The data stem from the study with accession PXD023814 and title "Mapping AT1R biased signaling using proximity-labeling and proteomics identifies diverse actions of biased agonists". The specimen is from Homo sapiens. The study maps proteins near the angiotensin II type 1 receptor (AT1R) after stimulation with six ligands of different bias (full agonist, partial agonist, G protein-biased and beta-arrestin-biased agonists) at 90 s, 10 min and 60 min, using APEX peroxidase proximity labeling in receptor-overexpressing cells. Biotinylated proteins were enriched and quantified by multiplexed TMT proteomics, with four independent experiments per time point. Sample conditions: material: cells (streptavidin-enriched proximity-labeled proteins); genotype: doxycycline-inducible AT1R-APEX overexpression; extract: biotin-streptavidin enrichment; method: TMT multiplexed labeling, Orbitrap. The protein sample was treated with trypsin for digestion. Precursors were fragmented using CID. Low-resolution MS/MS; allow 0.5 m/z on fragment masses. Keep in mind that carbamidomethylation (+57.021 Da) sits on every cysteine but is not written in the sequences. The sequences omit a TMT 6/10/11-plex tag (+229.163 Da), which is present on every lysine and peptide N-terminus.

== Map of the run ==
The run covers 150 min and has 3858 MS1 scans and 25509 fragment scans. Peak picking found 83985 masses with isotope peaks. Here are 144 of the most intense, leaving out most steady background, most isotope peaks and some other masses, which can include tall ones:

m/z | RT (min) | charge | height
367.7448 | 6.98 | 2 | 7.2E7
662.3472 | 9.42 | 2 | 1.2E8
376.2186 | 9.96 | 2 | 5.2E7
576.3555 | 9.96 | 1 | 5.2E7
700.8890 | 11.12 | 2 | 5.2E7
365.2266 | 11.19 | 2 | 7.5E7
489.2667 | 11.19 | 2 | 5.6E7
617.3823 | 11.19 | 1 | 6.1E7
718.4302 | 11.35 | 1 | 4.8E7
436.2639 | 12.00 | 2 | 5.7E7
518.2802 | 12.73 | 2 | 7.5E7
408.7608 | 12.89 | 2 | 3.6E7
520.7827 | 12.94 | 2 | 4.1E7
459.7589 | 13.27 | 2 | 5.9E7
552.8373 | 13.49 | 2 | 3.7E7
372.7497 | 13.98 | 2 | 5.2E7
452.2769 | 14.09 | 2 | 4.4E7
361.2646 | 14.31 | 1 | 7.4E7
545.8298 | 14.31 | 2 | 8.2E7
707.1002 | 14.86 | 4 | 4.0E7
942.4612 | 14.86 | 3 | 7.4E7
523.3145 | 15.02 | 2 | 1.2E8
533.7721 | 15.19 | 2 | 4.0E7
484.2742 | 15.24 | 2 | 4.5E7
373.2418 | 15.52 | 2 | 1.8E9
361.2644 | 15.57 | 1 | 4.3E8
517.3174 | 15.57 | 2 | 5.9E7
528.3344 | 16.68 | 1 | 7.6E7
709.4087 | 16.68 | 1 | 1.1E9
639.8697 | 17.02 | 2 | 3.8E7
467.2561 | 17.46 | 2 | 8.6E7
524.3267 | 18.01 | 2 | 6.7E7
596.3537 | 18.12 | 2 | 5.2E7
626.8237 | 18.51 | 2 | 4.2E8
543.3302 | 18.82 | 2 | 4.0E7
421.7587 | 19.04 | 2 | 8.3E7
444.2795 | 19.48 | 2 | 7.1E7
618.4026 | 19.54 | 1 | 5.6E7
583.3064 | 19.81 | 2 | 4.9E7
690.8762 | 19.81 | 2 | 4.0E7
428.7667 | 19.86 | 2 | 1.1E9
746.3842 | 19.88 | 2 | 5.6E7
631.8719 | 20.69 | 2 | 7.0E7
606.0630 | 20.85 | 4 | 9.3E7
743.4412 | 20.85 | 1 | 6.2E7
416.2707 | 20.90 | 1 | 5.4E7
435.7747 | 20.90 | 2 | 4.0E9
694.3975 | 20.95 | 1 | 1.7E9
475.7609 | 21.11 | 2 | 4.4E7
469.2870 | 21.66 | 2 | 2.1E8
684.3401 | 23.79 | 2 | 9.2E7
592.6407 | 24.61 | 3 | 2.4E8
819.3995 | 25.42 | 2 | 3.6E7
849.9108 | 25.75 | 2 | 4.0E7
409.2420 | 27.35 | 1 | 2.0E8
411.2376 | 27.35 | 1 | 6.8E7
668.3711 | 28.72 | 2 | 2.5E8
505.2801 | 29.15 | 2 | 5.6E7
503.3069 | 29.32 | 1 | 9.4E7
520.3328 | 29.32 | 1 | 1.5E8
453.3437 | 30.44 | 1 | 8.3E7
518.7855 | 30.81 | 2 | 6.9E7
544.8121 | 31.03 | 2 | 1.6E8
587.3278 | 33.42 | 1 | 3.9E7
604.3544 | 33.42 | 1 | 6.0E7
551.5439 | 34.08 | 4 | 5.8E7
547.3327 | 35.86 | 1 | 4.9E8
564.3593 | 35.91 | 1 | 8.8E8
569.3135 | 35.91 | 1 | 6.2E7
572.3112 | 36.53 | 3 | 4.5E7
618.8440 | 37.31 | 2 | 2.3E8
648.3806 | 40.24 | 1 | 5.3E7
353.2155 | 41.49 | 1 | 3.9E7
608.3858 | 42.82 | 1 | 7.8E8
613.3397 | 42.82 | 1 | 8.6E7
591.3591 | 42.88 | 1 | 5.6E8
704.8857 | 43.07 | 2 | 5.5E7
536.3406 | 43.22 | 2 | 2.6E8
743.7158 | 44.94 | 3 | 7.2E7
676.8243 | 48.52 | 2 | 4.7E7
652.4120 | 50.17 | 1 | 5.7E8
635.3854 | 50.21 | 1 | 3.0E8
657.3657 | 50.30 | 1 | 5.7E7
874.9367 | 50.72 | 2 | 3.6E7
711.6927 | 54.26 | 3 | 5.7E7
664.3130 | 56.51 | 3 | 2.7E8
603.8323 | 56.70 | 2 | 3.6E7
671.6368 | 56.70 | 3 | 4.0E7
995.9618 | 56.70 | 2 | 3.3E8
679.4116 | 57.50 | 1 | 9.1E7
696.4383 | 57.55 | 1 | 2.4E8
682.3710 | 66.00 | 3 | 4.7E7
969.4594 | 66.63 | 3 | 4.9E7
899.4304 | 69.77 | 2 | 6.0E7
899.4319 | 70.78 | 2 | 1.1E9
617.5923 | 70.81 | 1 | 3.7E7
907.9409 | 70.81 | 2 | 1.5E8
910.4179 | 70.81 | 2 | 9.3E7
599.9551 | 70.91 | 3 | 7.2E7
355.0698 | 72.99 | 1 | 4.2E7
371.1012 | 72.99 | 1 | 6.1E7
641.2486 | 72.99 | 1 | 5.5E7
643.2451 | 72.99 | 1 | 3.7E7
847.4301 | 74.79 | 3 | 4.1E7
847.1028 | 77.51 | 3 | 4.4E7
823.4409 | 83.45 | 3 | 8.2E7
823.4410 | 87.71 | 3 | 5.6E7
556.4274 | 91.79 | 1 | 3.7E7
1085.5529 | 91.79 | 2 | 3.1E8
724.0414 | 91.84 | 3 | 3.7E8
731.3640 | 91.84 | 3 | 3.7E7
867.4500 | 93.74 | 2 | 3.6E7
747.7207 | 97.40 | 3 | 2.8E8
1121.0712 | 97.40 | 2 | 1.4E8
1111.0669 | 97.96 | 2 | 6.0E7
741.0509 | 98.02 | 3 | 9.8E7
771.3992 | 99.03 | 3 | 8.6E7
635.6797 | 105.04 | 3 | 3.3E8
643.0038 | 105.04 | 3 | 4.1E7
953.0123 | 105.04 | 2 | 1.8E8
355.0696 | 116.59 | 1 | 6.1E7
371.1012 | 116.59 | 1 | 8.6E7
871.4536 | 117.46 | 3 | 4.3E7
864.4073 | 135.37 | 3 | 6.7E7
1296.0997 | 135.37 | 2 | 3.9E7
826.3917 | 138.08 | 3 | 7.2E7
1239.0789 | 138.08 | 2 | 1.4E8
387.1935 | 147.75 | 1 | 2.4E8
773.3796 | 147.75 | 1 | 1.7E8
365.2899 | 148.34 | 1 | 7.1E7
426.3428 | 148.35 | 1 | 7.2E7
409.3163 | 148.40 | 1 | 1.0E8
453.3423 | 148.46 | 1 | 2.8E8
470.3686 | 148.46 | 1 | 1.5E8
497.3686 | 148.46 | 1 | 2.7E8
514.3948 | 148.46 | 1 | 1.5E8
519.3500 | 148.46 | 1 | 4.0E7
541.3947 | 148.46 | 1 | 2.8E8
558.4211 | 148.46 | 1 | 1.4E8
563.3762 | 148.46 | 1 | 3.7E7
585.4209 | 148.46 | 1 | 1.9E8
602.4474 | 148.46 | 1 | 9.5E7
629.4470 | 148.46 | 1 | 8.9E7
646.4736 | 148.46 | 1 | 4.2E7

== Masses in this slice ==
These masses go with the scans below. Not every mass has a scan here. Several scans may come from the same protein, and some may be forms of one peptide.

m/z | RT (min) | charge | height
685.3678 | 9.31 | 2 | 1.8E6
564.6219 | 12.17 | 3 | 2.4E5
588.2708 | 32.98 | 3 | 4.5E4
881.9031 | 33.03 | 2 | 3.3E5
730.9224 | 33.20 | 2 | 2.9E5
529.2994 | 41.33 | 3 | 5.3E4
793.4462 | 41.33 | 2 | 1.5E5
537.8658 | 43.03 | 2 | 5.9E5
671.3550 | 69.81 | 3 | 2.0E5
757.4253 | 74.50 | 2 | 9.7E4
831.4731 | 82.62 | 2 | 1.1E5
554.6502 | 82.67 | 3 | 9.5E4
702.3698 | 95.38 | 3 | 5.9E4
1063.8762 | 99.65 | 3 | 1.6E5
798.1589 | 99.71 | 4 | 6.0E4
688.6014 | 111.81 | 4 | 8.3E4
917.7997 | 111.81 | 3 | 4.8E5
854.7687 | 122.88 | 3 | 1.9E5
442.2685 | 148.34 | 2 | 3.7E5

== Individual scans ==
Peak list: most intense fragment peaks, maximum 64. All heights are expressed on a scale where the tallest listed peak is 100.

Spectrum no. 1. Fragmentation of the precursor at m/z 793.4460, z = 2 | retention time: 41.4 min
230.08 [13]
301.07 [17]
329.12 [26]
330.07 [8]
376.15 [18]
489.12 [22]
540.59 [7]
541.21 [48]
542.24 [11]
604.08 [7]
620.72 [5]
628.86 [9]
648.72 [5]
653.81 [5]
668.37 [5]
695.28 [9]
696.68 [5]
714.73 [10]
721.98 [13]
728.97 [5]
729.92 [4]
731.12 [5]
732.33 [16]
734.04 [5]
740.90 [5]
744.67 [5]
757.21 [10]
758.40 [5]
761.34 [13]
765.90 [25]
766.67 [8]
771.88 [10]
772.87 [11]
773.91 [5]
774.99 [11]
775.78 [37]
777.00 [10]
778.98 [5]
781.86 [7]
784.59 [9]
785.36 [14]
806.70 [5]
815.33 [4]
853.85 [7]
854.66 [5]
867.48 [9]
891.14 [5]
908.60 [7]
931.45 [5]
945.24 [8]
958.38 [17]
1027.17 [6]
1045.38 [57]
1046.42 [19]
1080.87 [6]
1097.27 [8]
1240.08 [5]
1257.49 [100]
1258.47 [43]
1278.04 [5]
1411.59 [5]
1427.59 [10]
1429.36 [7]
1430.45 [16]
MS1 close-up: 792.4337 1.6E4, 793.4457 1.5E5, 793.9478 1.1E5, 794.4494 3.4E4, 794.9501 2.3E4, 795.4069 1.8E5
Best match: VPDSPENELK
Match confidence: 99%
Close rivals: n/a
Protein: InaD-like protein (PATJ, Q8NI35)
Interpreted peaks:
  1257.49 y9
  1045.38 y7
  541.21 b3
  1258.47 y9+i
  329.12 b1
  489.12 y2
  1046.42 y7+i
  376.15 y1
  301.07 a1
  958.38 y6
  732.33 y4
  542.24 b3+i
  784.59 precursor-18^2
  1097.27 b8

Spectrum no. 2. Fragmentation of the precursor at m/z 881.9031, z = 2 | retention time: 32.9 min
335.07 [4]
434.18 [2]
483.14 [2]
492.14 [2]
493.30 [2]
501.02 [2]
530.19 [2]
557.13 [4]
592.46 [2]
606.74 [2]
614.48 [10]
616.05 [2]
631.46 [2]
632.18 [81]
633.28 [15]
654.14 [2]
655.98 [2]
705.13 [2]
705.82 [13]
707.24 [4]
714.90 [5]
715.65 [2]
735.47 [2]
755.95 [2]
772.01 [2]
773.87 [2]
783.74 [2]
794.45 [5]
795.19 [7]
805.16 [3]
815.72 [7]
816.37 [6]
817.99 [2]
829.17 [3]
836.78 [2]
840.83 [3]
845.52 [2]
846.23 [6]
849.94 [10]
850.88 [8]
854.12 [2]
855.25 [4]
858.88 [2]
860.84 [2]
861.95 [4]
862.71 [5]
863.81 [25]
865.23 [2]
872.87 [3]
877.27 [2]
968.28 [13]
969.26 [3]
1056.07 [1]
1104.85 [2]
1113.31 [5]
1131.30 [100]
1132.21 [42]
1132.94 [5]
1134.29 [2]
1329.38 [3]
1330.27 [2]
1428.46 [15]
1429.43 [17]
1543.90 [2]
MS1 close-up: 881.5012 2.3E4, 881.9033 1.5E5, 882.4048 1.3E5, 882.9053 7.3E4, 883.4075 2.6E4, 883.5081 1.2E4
Best match: FQSDSSSYPTVDSN
Match confidence: 99%
Close rivals: n/a
Protein: Serine/arginine repetitive matrix protein 2 (SRRM2, Q9UQ35)
Interpreted peaks:
  1131.30 b8
  632.18 y6
  1132.21 b8+i
  1429.43 b11+i
  1428.46 b11
  633.28 y6+i
  968.28 b7
  795.19 y7
  1113.31 b8-18
  794.45 b5
  335.07 y3
  707.24 b4
  1329.38 b10
  872.87 precursor-18^2
  434.18 y4
  865.23 y8-17
  1330.27 b10+i

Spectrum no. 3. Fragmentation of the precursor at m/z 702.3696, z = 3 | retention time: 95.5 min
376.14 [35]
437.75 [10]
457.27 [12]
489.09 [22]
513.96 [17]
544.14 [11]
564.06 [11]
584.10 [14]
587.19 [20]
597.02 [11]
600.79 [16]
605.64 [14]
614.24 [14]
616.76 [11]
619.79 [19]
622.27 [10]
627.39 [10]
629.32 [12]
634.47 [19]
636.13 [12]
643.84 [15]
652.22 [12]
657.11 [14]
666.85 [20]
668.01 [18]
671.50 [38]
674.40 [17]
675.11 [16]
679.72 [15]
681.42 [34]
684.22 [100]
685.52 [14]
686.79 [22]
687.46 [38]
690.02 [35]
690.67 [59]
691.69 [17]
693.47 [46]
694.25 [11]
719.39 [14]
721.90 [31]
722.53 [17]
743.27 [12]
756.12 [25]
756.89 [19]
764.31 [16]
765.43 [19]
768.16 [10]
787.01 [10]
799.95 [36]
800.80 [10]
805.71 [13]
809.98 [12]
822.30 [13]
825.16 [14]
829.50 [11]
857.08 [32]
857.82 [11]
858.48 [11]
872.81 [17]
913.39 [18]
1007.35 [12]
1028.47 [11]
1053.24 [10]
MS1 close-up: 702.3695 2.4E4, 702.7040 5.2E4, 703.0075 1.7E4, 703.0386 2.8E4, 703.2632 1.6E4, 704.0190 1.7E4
Best match: EVGDVIALSDITSSGAADR
Match confidence: 60%
Close rivals: none of these, probability 40%
Protein: Protein Aster-A (GRAMD1A, Q96CP6), if the peptide is right
Interpreted peaks:
  671.50 b11^2
  799.95 b14-18^2
  721.90 b12^2
  489.09 y5
  765.43 b13^2
  913.39 b7
  764.31 y8
  597.02 y12^2

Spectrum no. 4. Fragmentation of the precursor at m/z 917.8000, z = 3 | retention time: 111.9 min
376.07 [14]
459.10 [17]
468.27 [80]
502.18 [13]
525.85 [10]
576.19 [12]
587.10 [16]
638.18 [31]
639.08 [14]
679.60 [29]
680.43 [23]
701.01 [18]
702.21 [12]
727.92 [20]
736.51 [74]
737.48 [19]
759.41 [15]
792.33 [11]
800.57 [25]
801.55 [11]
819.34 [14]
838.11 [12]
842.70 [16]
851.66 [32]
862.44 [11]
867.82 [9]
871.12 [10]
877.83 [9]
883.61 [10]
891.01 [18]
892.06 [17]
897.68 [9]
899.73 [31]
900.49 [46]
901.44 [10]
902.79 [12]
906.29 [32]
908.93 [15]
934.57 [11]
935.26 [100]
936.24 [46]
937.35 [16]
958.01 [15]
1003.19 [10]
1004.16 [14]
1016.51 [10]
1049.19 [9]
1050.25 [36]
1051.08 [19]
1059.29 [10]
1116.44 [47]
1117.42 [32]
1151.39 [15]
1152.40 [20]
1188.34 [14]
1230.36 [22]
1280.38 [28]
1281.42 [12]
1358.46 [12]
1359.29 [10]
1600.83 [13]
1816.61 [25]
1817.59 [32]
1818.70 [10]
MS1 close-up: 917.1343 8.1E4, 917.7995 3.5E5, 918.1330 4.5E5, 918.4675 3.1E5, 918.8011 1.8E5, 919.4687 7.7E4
Best match: EDLN(deam)GPFLNQLETDPSLDM(ox)K
Match confidence: 95%
Close rivals: n/a
Protein: Serine/arginine repetitive matrix protein 2 (SRRM2, Q9UQ35)
Interpreted peaks:
  935.26 y6
  468.27 y6^2
  736.51 b11^2
  1116.44 b8
  936.24 y6+i
  1050.25 y7
  851.66 b13^2
  1817.59 b14+i
  1117.42 b8+i
  638.18 y3
  899.73 b14-18^2
  679.60 b10^2
  1280.38 y9
  1816.61 b14
  800.57 b12^2
  1230.36 b9
  1051.08 y7+i
  587.10 b3
  1151.39 y8
  908.93 b14^2
  376.07 y1
  639.08 y3+i
  1281.42 y9+i
  576.19 y8^2
  838.11 y5 or b6-18
  1358.46 b10
  1359.29 b10+i
  1016.51 y16-18^2
  1003.19 b7
  525.85 y7^2

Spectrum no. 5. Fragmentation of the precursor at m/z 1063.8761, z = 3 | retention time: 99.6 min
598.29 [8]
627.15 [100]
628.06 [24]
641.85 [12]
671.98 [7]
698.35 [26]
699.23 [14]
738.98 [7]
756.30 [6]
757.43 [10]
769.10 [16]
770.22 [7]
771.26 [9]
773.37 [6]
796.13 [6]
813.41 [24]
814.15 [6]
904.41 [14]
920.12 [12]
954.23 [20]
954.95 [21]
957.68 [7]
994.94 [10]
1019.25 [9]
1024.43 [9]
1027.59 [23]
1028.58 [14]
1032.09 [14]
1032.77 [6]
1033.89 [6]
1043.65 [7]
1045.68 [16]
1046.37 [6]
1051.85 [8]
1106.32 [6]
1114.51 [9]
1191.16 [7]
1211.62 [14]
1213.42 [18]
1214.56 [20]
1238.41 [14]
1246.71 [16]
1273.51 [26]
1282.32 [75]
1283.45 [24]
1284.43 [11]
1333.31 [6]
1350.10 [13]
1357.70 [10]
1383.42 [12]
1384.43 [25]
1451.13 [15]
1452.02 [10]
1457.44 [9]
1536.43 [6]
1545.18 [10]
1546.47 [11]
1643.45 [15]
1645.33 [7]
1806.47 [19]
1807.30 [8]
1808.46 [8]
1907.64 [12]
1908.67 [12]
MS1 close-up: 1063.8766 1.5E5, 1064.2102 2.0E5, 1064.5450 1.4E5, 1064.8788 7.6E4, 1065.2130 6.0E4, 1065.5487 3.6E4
Best match: VSQQELLSVDESVYTPDSDVAAPQINR
Match confidence: 90%
Close rivals: n/a
Protein: DCC-interacting protein 13-beta (APPL2, Q8NEU8)
Interpreted peaks:
  627.15 y5
  1282.32 y12
  698.35 y6
  628.06 y5+i
  1283.45 y12+i
  813.41 b13-18^2
  954.23 b15^2
  1806.47 b14
  1213.42 b9
  1246.71 b21^2
  769.10 y7
  1643.45 b13
  1451.13 b25^2
  699.23 y6+i
  1907.64 b15
  1908.67 b15+i
  1383.42 y13
  641.85 y12^2
  1546.47 y14
  1114.51 b8
  1457.44 b11
  1807.30 b14+i
  671.98 b4
  770.22 y7+i
  1645.33 y15
  814.15 y15-18^2

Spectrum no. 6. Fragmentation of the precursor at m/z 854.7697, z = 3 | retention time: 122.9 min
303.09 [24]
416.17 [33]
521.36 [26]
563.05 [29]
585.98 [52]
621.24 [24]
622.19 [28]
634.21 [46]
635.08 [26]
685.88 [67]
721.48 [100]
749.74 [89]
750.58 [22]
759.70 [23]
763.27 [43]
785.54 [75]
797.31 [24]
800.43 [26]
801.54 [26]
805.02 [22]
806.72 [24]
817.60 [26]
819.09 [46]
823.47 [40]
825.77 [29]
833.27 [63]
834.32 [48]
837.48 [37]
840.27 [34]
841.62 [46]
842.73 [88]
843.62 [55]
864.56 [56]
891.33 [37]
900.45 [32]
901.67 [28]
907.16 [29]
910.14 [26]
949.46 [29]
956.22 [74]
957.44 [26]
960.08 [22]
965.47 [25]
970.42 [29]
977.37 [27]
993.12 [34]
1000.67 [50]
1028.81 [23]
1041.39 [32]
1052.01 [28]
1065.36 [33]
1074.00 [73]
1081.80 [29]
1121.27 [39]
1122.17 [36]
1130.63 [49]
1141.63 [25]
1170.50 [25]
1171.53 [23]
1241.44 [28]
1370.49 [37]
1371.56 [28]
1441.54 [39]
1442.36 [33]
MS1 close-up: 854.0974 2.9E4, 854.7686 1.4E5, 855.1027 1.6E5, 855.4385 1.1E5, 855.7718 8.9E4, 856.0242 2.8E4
Best match: VSLQALEAEAEAGAETEAM(ox)LQR
Match confidence: 99%
Close rivals: n/a
Protein: NHS-like protein 3 (NHSL3, Q9P206)
Interpreted peaks:
  721.48 b12^2
  749.74 b13^2
  785.54 b14^2
  1074.00 y20^2 or b19^2
  685.88 b11^2
  864.56 y7
  1000.67 b18^2
  1130.63 b20^2
  841.62 b6
  634.21 y5
  763.27 y6
  1441.54 b12
  1121.27 y10
  891.33 b16-18^2
  1370.49 b11
  993.12 y8
  416.17 y3 or b2
  1442.36 b12+i
  1041.39 b8
  900.45 b16^2
  563.05 y4
  970.42 b7
  1371.56 b11+i
  1241.44 b10
  521.36 b8^2
  965.47 b17^2
  1170.50 b9
  303.09 y2
  797.31 y15^2
  621.24 b10^2
  1171.53 b9+i

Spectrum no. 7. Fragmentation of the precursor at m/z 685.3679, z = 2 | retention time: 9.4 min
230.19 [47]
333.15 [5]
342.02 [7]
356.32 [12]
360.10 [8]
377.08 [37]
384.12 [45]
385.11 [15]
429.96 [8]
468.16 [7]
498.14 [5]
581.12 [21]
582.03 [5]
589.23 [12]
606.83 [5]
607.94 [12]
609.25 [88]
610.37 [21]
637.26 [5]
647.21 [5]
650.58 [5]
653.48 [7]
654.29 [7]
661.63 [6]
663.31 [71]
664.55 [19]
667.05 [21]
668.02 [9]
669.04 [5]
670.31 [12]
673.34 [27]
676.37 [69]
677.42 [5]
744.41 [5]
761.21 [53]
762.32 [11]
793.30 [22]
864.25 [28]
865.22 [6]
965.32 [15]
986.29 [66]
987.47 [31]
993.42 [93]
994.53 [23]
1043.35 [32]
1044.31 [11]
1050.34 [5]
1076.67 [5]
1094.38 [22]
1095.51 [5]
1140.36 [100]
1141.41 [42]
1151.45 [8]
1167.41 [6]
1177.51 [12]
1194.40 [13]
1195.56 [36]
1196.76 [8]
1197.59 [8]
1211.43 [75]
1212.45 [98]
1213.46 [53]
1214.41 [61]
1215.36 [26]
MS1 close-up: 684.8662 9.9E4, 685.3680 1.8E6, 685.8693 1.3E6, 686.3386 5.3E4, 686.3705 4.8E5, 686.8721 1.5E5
Best match: PGPQPSAETTR
Match confidence: 99%
Close rivals: n/a
Protein: Beta-arrestin-2 (ARRB2, P32121)
Interpreted peaks:
  993.42 b8
  609.25 b4
  676.37 precursor-18^2
  986.29 y9
  761.21 y7
  384.12 b2
  377.08 y3
  1195.56 b10
  1043.35 y10
  987.47 y9+i
  864.25 b7
  994.53 b8+i
  1094.38 b9
  793.30 b6
  610.37 b4+i
  385.11 b2+i
  1177.51 b10-18
  1044.31 y10+i
  762.32 y7+i
  360.10 y3-17
  1196.76 b10+i
  1167.41 a10
  865.22 b7+i
  1095.51 b9+i
  647.21 y6-17

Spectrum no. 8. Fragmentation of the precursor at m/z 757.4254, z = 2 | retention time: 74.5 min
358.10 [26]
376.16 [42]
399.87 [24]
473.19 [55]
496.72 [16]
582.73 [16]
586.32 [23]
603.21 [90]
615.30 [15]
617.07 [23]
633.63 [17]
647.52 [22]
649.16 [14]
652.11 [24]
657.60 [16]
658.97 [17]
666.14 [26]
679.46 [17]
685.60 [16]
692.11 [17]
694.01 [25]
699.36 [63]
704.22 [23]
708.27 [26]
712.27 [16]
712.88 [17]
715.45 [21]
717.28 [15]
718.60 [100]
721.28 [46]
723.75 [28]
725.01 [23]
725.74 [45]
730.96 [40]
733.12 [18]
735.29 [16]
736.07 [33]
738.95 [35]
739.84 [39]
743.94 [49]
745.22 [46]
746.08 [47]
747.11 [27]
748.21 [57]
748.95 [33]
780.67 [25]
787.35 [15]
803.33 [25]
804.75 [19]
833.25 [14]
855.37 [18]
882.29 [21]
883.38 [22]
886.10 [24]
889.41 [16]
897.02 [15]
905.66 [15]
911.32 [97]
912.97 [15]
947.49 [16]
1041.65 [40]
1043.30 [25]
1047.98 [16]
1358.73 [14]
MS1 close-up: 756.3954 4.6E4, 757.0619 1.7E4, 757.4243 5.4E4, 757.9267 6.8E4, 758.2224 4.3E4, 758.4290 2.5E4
Best match: QDIIPDVEISR
Match confidence: 98%
Close rivals: n/a
Protein: MAP kinase-activating death domain protein (MADD, Q8WXG6)
Interpreted peaks:
  718.60 y6
  911.32 b6
  603.21 y5
  699.36 b4
  748.21 precursor-18^2
  473.19 b2
  1041.65 y9
  358.10 b1
  586.32 b3

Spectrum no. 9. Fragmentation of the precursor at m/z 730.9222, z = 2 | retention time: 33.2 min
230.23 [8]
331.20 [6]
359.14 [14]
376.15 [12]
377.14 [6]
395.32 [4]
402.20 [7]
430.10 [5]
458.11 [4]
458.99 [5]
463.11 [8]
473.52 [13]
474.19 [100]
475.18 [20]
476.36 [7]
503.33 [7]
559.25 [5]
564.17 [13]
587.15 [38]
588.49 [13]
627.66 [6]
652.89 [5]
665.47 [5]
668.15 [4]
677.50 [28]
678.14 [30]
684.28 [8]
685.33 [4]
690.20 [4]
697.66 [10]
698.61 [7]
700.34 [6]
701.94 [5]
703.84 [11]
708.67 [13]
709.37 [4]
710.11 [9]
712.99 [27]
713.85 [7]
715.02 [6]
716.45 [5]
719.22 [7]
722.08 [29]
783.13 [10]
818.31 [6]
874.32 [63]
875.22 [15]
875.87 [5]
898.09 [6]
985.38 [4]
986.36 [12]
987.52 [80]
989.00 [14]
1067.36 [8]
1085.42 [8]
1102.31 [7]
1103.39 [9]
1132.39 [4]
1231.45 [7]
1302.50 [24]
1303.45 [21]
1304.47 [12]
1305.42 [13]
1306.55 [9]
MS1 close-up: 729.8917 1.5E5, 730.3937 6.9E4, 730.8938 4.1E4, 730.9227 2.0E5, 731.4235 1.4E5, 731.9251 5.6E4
Best match: EDLPVNTSK
Match confidence: 99%
Close rivals: n/a
Protein: Protein LYRIC (MTDH, Q86UE4)
Interpreted peaks:
  474.19 b2
  987.52 y7
  874.32 y6
  587.15 b3
  678.14 y4
  722.08 precursor-18^2
  475.18 b2+i
  875.22 y6+i
  359.14 b1
  564.17 y3
  376.15 y1
  783.13 b5
  684.28 b4
  463.11 y2
  1067.36 b8-18
  559.25 a3
  685.33 b4+i

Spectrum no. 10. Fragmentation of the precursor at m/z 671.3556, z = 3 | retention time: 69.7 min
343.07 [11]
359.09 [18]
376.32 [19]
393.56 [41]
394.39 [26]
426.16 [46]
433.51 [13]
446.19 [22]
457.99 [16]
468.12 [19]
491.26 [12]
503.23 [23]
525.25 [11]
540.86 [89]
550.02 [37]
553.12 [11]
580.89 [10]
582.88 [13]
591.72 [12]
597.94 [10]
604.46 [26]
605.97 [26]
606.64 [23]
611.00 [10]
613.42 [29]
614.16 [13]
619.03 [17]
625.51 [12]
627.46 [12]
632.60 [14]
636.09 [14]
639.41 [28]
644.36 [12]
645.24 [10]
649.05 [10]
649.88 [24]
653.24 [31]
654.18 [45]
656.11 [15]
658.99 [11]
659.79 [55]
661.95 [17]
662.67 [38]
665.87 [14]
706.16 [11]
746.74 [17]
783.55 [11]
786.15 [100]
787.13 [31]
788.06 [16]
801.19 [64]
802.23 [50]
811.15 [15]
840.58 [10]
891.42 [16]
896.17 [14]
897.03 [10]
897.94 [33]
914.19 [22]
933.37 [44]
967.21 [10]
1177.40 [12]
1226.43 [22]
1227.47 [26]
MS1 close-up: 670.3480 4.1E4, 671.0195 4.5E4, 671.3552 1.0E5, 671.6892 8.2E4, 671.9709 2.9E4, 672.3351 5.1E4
Best match: DVDELPSLQPSVGSPSR
Match confidence: 70%
Close rivals: none of these, probability 30%
Protein: Striatin (STRN, O43815), if the peptide is right
Interpreted peaks:
  786.15 y8
  540.86 b8-18^2
  801.19 b5
  426.16 b2-18
  393.56 y8^2
  662.67 y13^2 or b10^2
  550.02 b8^2
  653.24 b10-18^2
  787.13 y8+i
  503.23 y5
  606.64 y12^2
  1226.43 b9
  914.19 y9
  446.19 y4
  359.09 y3
  457.99 y9^2

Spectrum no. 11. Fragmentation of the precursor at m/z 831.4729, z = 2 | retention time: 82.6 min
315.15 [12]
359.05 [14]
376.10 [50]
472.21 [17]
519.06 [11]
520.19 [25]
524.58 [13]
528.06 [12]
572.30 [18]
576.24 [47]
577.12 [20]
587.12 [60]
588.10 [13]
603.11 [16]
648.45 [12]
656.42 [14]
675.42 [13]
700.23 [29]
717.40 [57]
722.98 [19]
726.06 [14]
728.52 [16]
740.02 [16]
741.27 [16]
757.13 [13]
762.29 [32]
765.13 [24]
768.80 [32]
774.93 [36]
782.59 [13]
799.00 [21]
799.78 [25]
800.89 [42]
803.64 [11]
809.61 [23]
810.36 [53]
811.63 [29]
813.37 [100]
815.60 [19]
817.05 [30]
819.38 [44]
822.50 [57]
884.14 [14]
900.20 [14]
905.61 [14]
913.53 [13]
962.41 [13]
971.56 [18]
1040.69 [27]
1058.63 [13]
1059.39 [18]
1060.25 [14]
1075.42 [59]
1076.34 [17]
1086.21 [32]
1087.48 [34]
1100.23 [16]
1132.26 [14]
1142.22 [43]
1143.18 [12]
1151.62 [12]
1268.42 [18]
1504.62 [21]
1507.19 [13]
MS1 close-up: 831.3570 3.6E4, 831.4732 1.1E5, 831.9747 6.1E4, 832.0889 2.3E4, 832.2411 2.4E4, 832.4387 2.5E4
Best match: ELDLEAADSLK
Match confidence: 99%
Close rivals: n/a
Protein: Protein unc-13 homolog B (UNC13B, O14795)
Interpreted peaks:
  587.12 b3
  1075.42 y8
  822.50 precursor-18^2
  376.10 y1
  576.24 y3
  762.29 y5
  700.23 b4
  577.12 y3+i
  1268.42 b10-18
  472.21 b2 or y2-17
  1076.34 y8+i
  359.05 b1
  900.20 b6
  962.41 y7
  588.10 b3+i

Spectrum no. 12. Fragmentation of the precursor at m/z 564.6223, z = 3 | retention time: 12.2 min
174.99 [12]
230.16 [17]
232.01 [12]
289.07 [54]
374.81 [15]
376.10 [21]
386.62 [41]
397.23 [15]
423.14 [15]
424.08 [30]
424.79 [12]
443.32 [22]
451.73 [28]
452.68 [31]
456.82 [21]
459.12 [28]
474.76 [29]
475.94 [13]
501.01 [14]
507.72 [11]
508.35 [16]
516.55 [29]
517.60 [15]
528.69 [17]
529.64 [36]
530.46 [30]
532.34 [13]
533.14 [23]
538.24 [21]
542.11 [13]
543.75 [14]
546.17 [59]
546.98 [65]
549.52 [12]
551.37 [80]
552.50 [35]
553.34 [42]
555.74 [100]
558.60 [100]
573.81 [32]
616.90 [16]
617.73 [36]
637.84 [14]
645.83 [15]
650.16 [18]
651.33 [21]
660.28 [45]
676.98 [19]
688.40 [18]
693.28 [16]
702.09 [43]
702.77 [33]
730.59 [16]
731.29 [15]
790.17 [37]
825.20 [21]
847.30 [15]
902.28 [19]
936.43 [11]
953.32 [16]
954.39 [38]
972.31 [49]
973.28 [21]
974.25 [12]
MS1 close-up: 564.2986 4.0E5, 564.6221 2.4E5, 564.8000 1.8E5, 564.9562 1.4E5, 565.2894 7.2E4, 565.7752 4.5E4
Best match: SSEGSLGGQNSGIGGR
Match confidence: 99%
Close rivals: n/a
Protein: LIM domain-containing protein 1 (LIMD1, Q9UGP4)
Interpreted peaks:
  558.60 precursor-18^3
  546.17 y6
  289.07 y3
  660.28 y7
  702.09 b13^2
  790.17 b6
  617.73 b11^2
  573.81 b10^2
  452.68 b8^2
  516.55 b9^2
  459.12 y5
  451.73 y10^2
  533.14 b3
  376.10 a2
  902.28 y10
  688.40 y15^2
  230.16 y5^2
  693.28 b13-18^2
  508.35 y11^2
  731.29 b14^2
  645.83 b12^2
  423.14 y9^2
  847.30 b7
  174.99 y1
  232.01 y2

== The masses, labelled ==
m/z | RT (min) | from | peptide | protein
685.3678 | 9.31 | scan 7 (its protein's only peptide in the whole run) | PGPQPSAETTR | ARRB2 (rests on one peptide)
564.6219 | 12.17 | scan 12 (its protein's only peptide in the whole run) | SSEGSLGGQNSGIGGR | LIMD1 (rests on one peptide)
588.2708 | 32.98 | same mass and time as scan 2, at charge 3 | FQSDSSSYPTVDSN | SRRM2
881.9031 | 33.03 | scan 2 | FQSDSSSYPTVDSN | SRRM2
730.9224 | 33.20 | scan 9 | EDLPVNTSK | MTDH
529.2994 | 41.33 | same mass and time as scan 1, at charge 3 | VPDSPENELK | PATJ
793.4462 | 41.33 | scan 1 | VPDSPENELK | PATJ
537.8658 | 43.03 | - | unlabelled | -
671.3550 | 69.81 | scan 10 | DVDELPSLQPSVGSPSR (uncertain) | STRN, if the peptide is right
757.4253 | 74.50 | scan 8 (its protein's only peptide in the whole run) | QDIIPDVEISR | MADD (rests on one peptide)
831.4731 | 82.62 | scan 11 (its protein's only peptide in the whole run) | ELDLEAADSLK | UNC13B (rests on one peptide)
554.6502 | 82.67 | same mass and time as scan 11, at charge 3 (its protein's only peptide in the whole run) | ELDLEAADSLK | UNC13B (rests on one peptide)
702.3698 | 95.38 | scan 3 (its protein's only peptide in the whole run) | EVGDVIALSDITSSGAADR (uncertain) | GRAMD1A, if the peptide is right (rests on one peptide)
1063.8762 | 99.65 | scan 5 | VSQQELLSVDESVYTPDSDVAAPQINR | APPL2
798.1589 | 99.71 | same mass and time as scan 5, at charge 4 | VSQQELLSVDESVYTPDSDVAAPQINR | APPL2
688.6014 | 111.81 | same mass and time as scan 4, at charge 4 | EDLN(deam)GPFLNQLETDPSLDM(ox)K | SRRM2
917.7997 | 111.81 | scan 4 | EDLN(deam)GPFLNQLETDPSLDM(ox)K | SRRM2
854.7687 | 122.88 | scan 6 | VSLQALEAEAEAGAETEAM(ox)LQR | NHSL3
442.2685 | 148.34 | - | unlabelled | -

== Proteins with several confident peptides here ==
- Scans 2 and 4: 2 peptides of Serine/arginine repetitive matrix protein 2 (SRRM2, Q9UQ35). These scans cover residues 1138-1151 and 1353-1372 of its 2752 residues.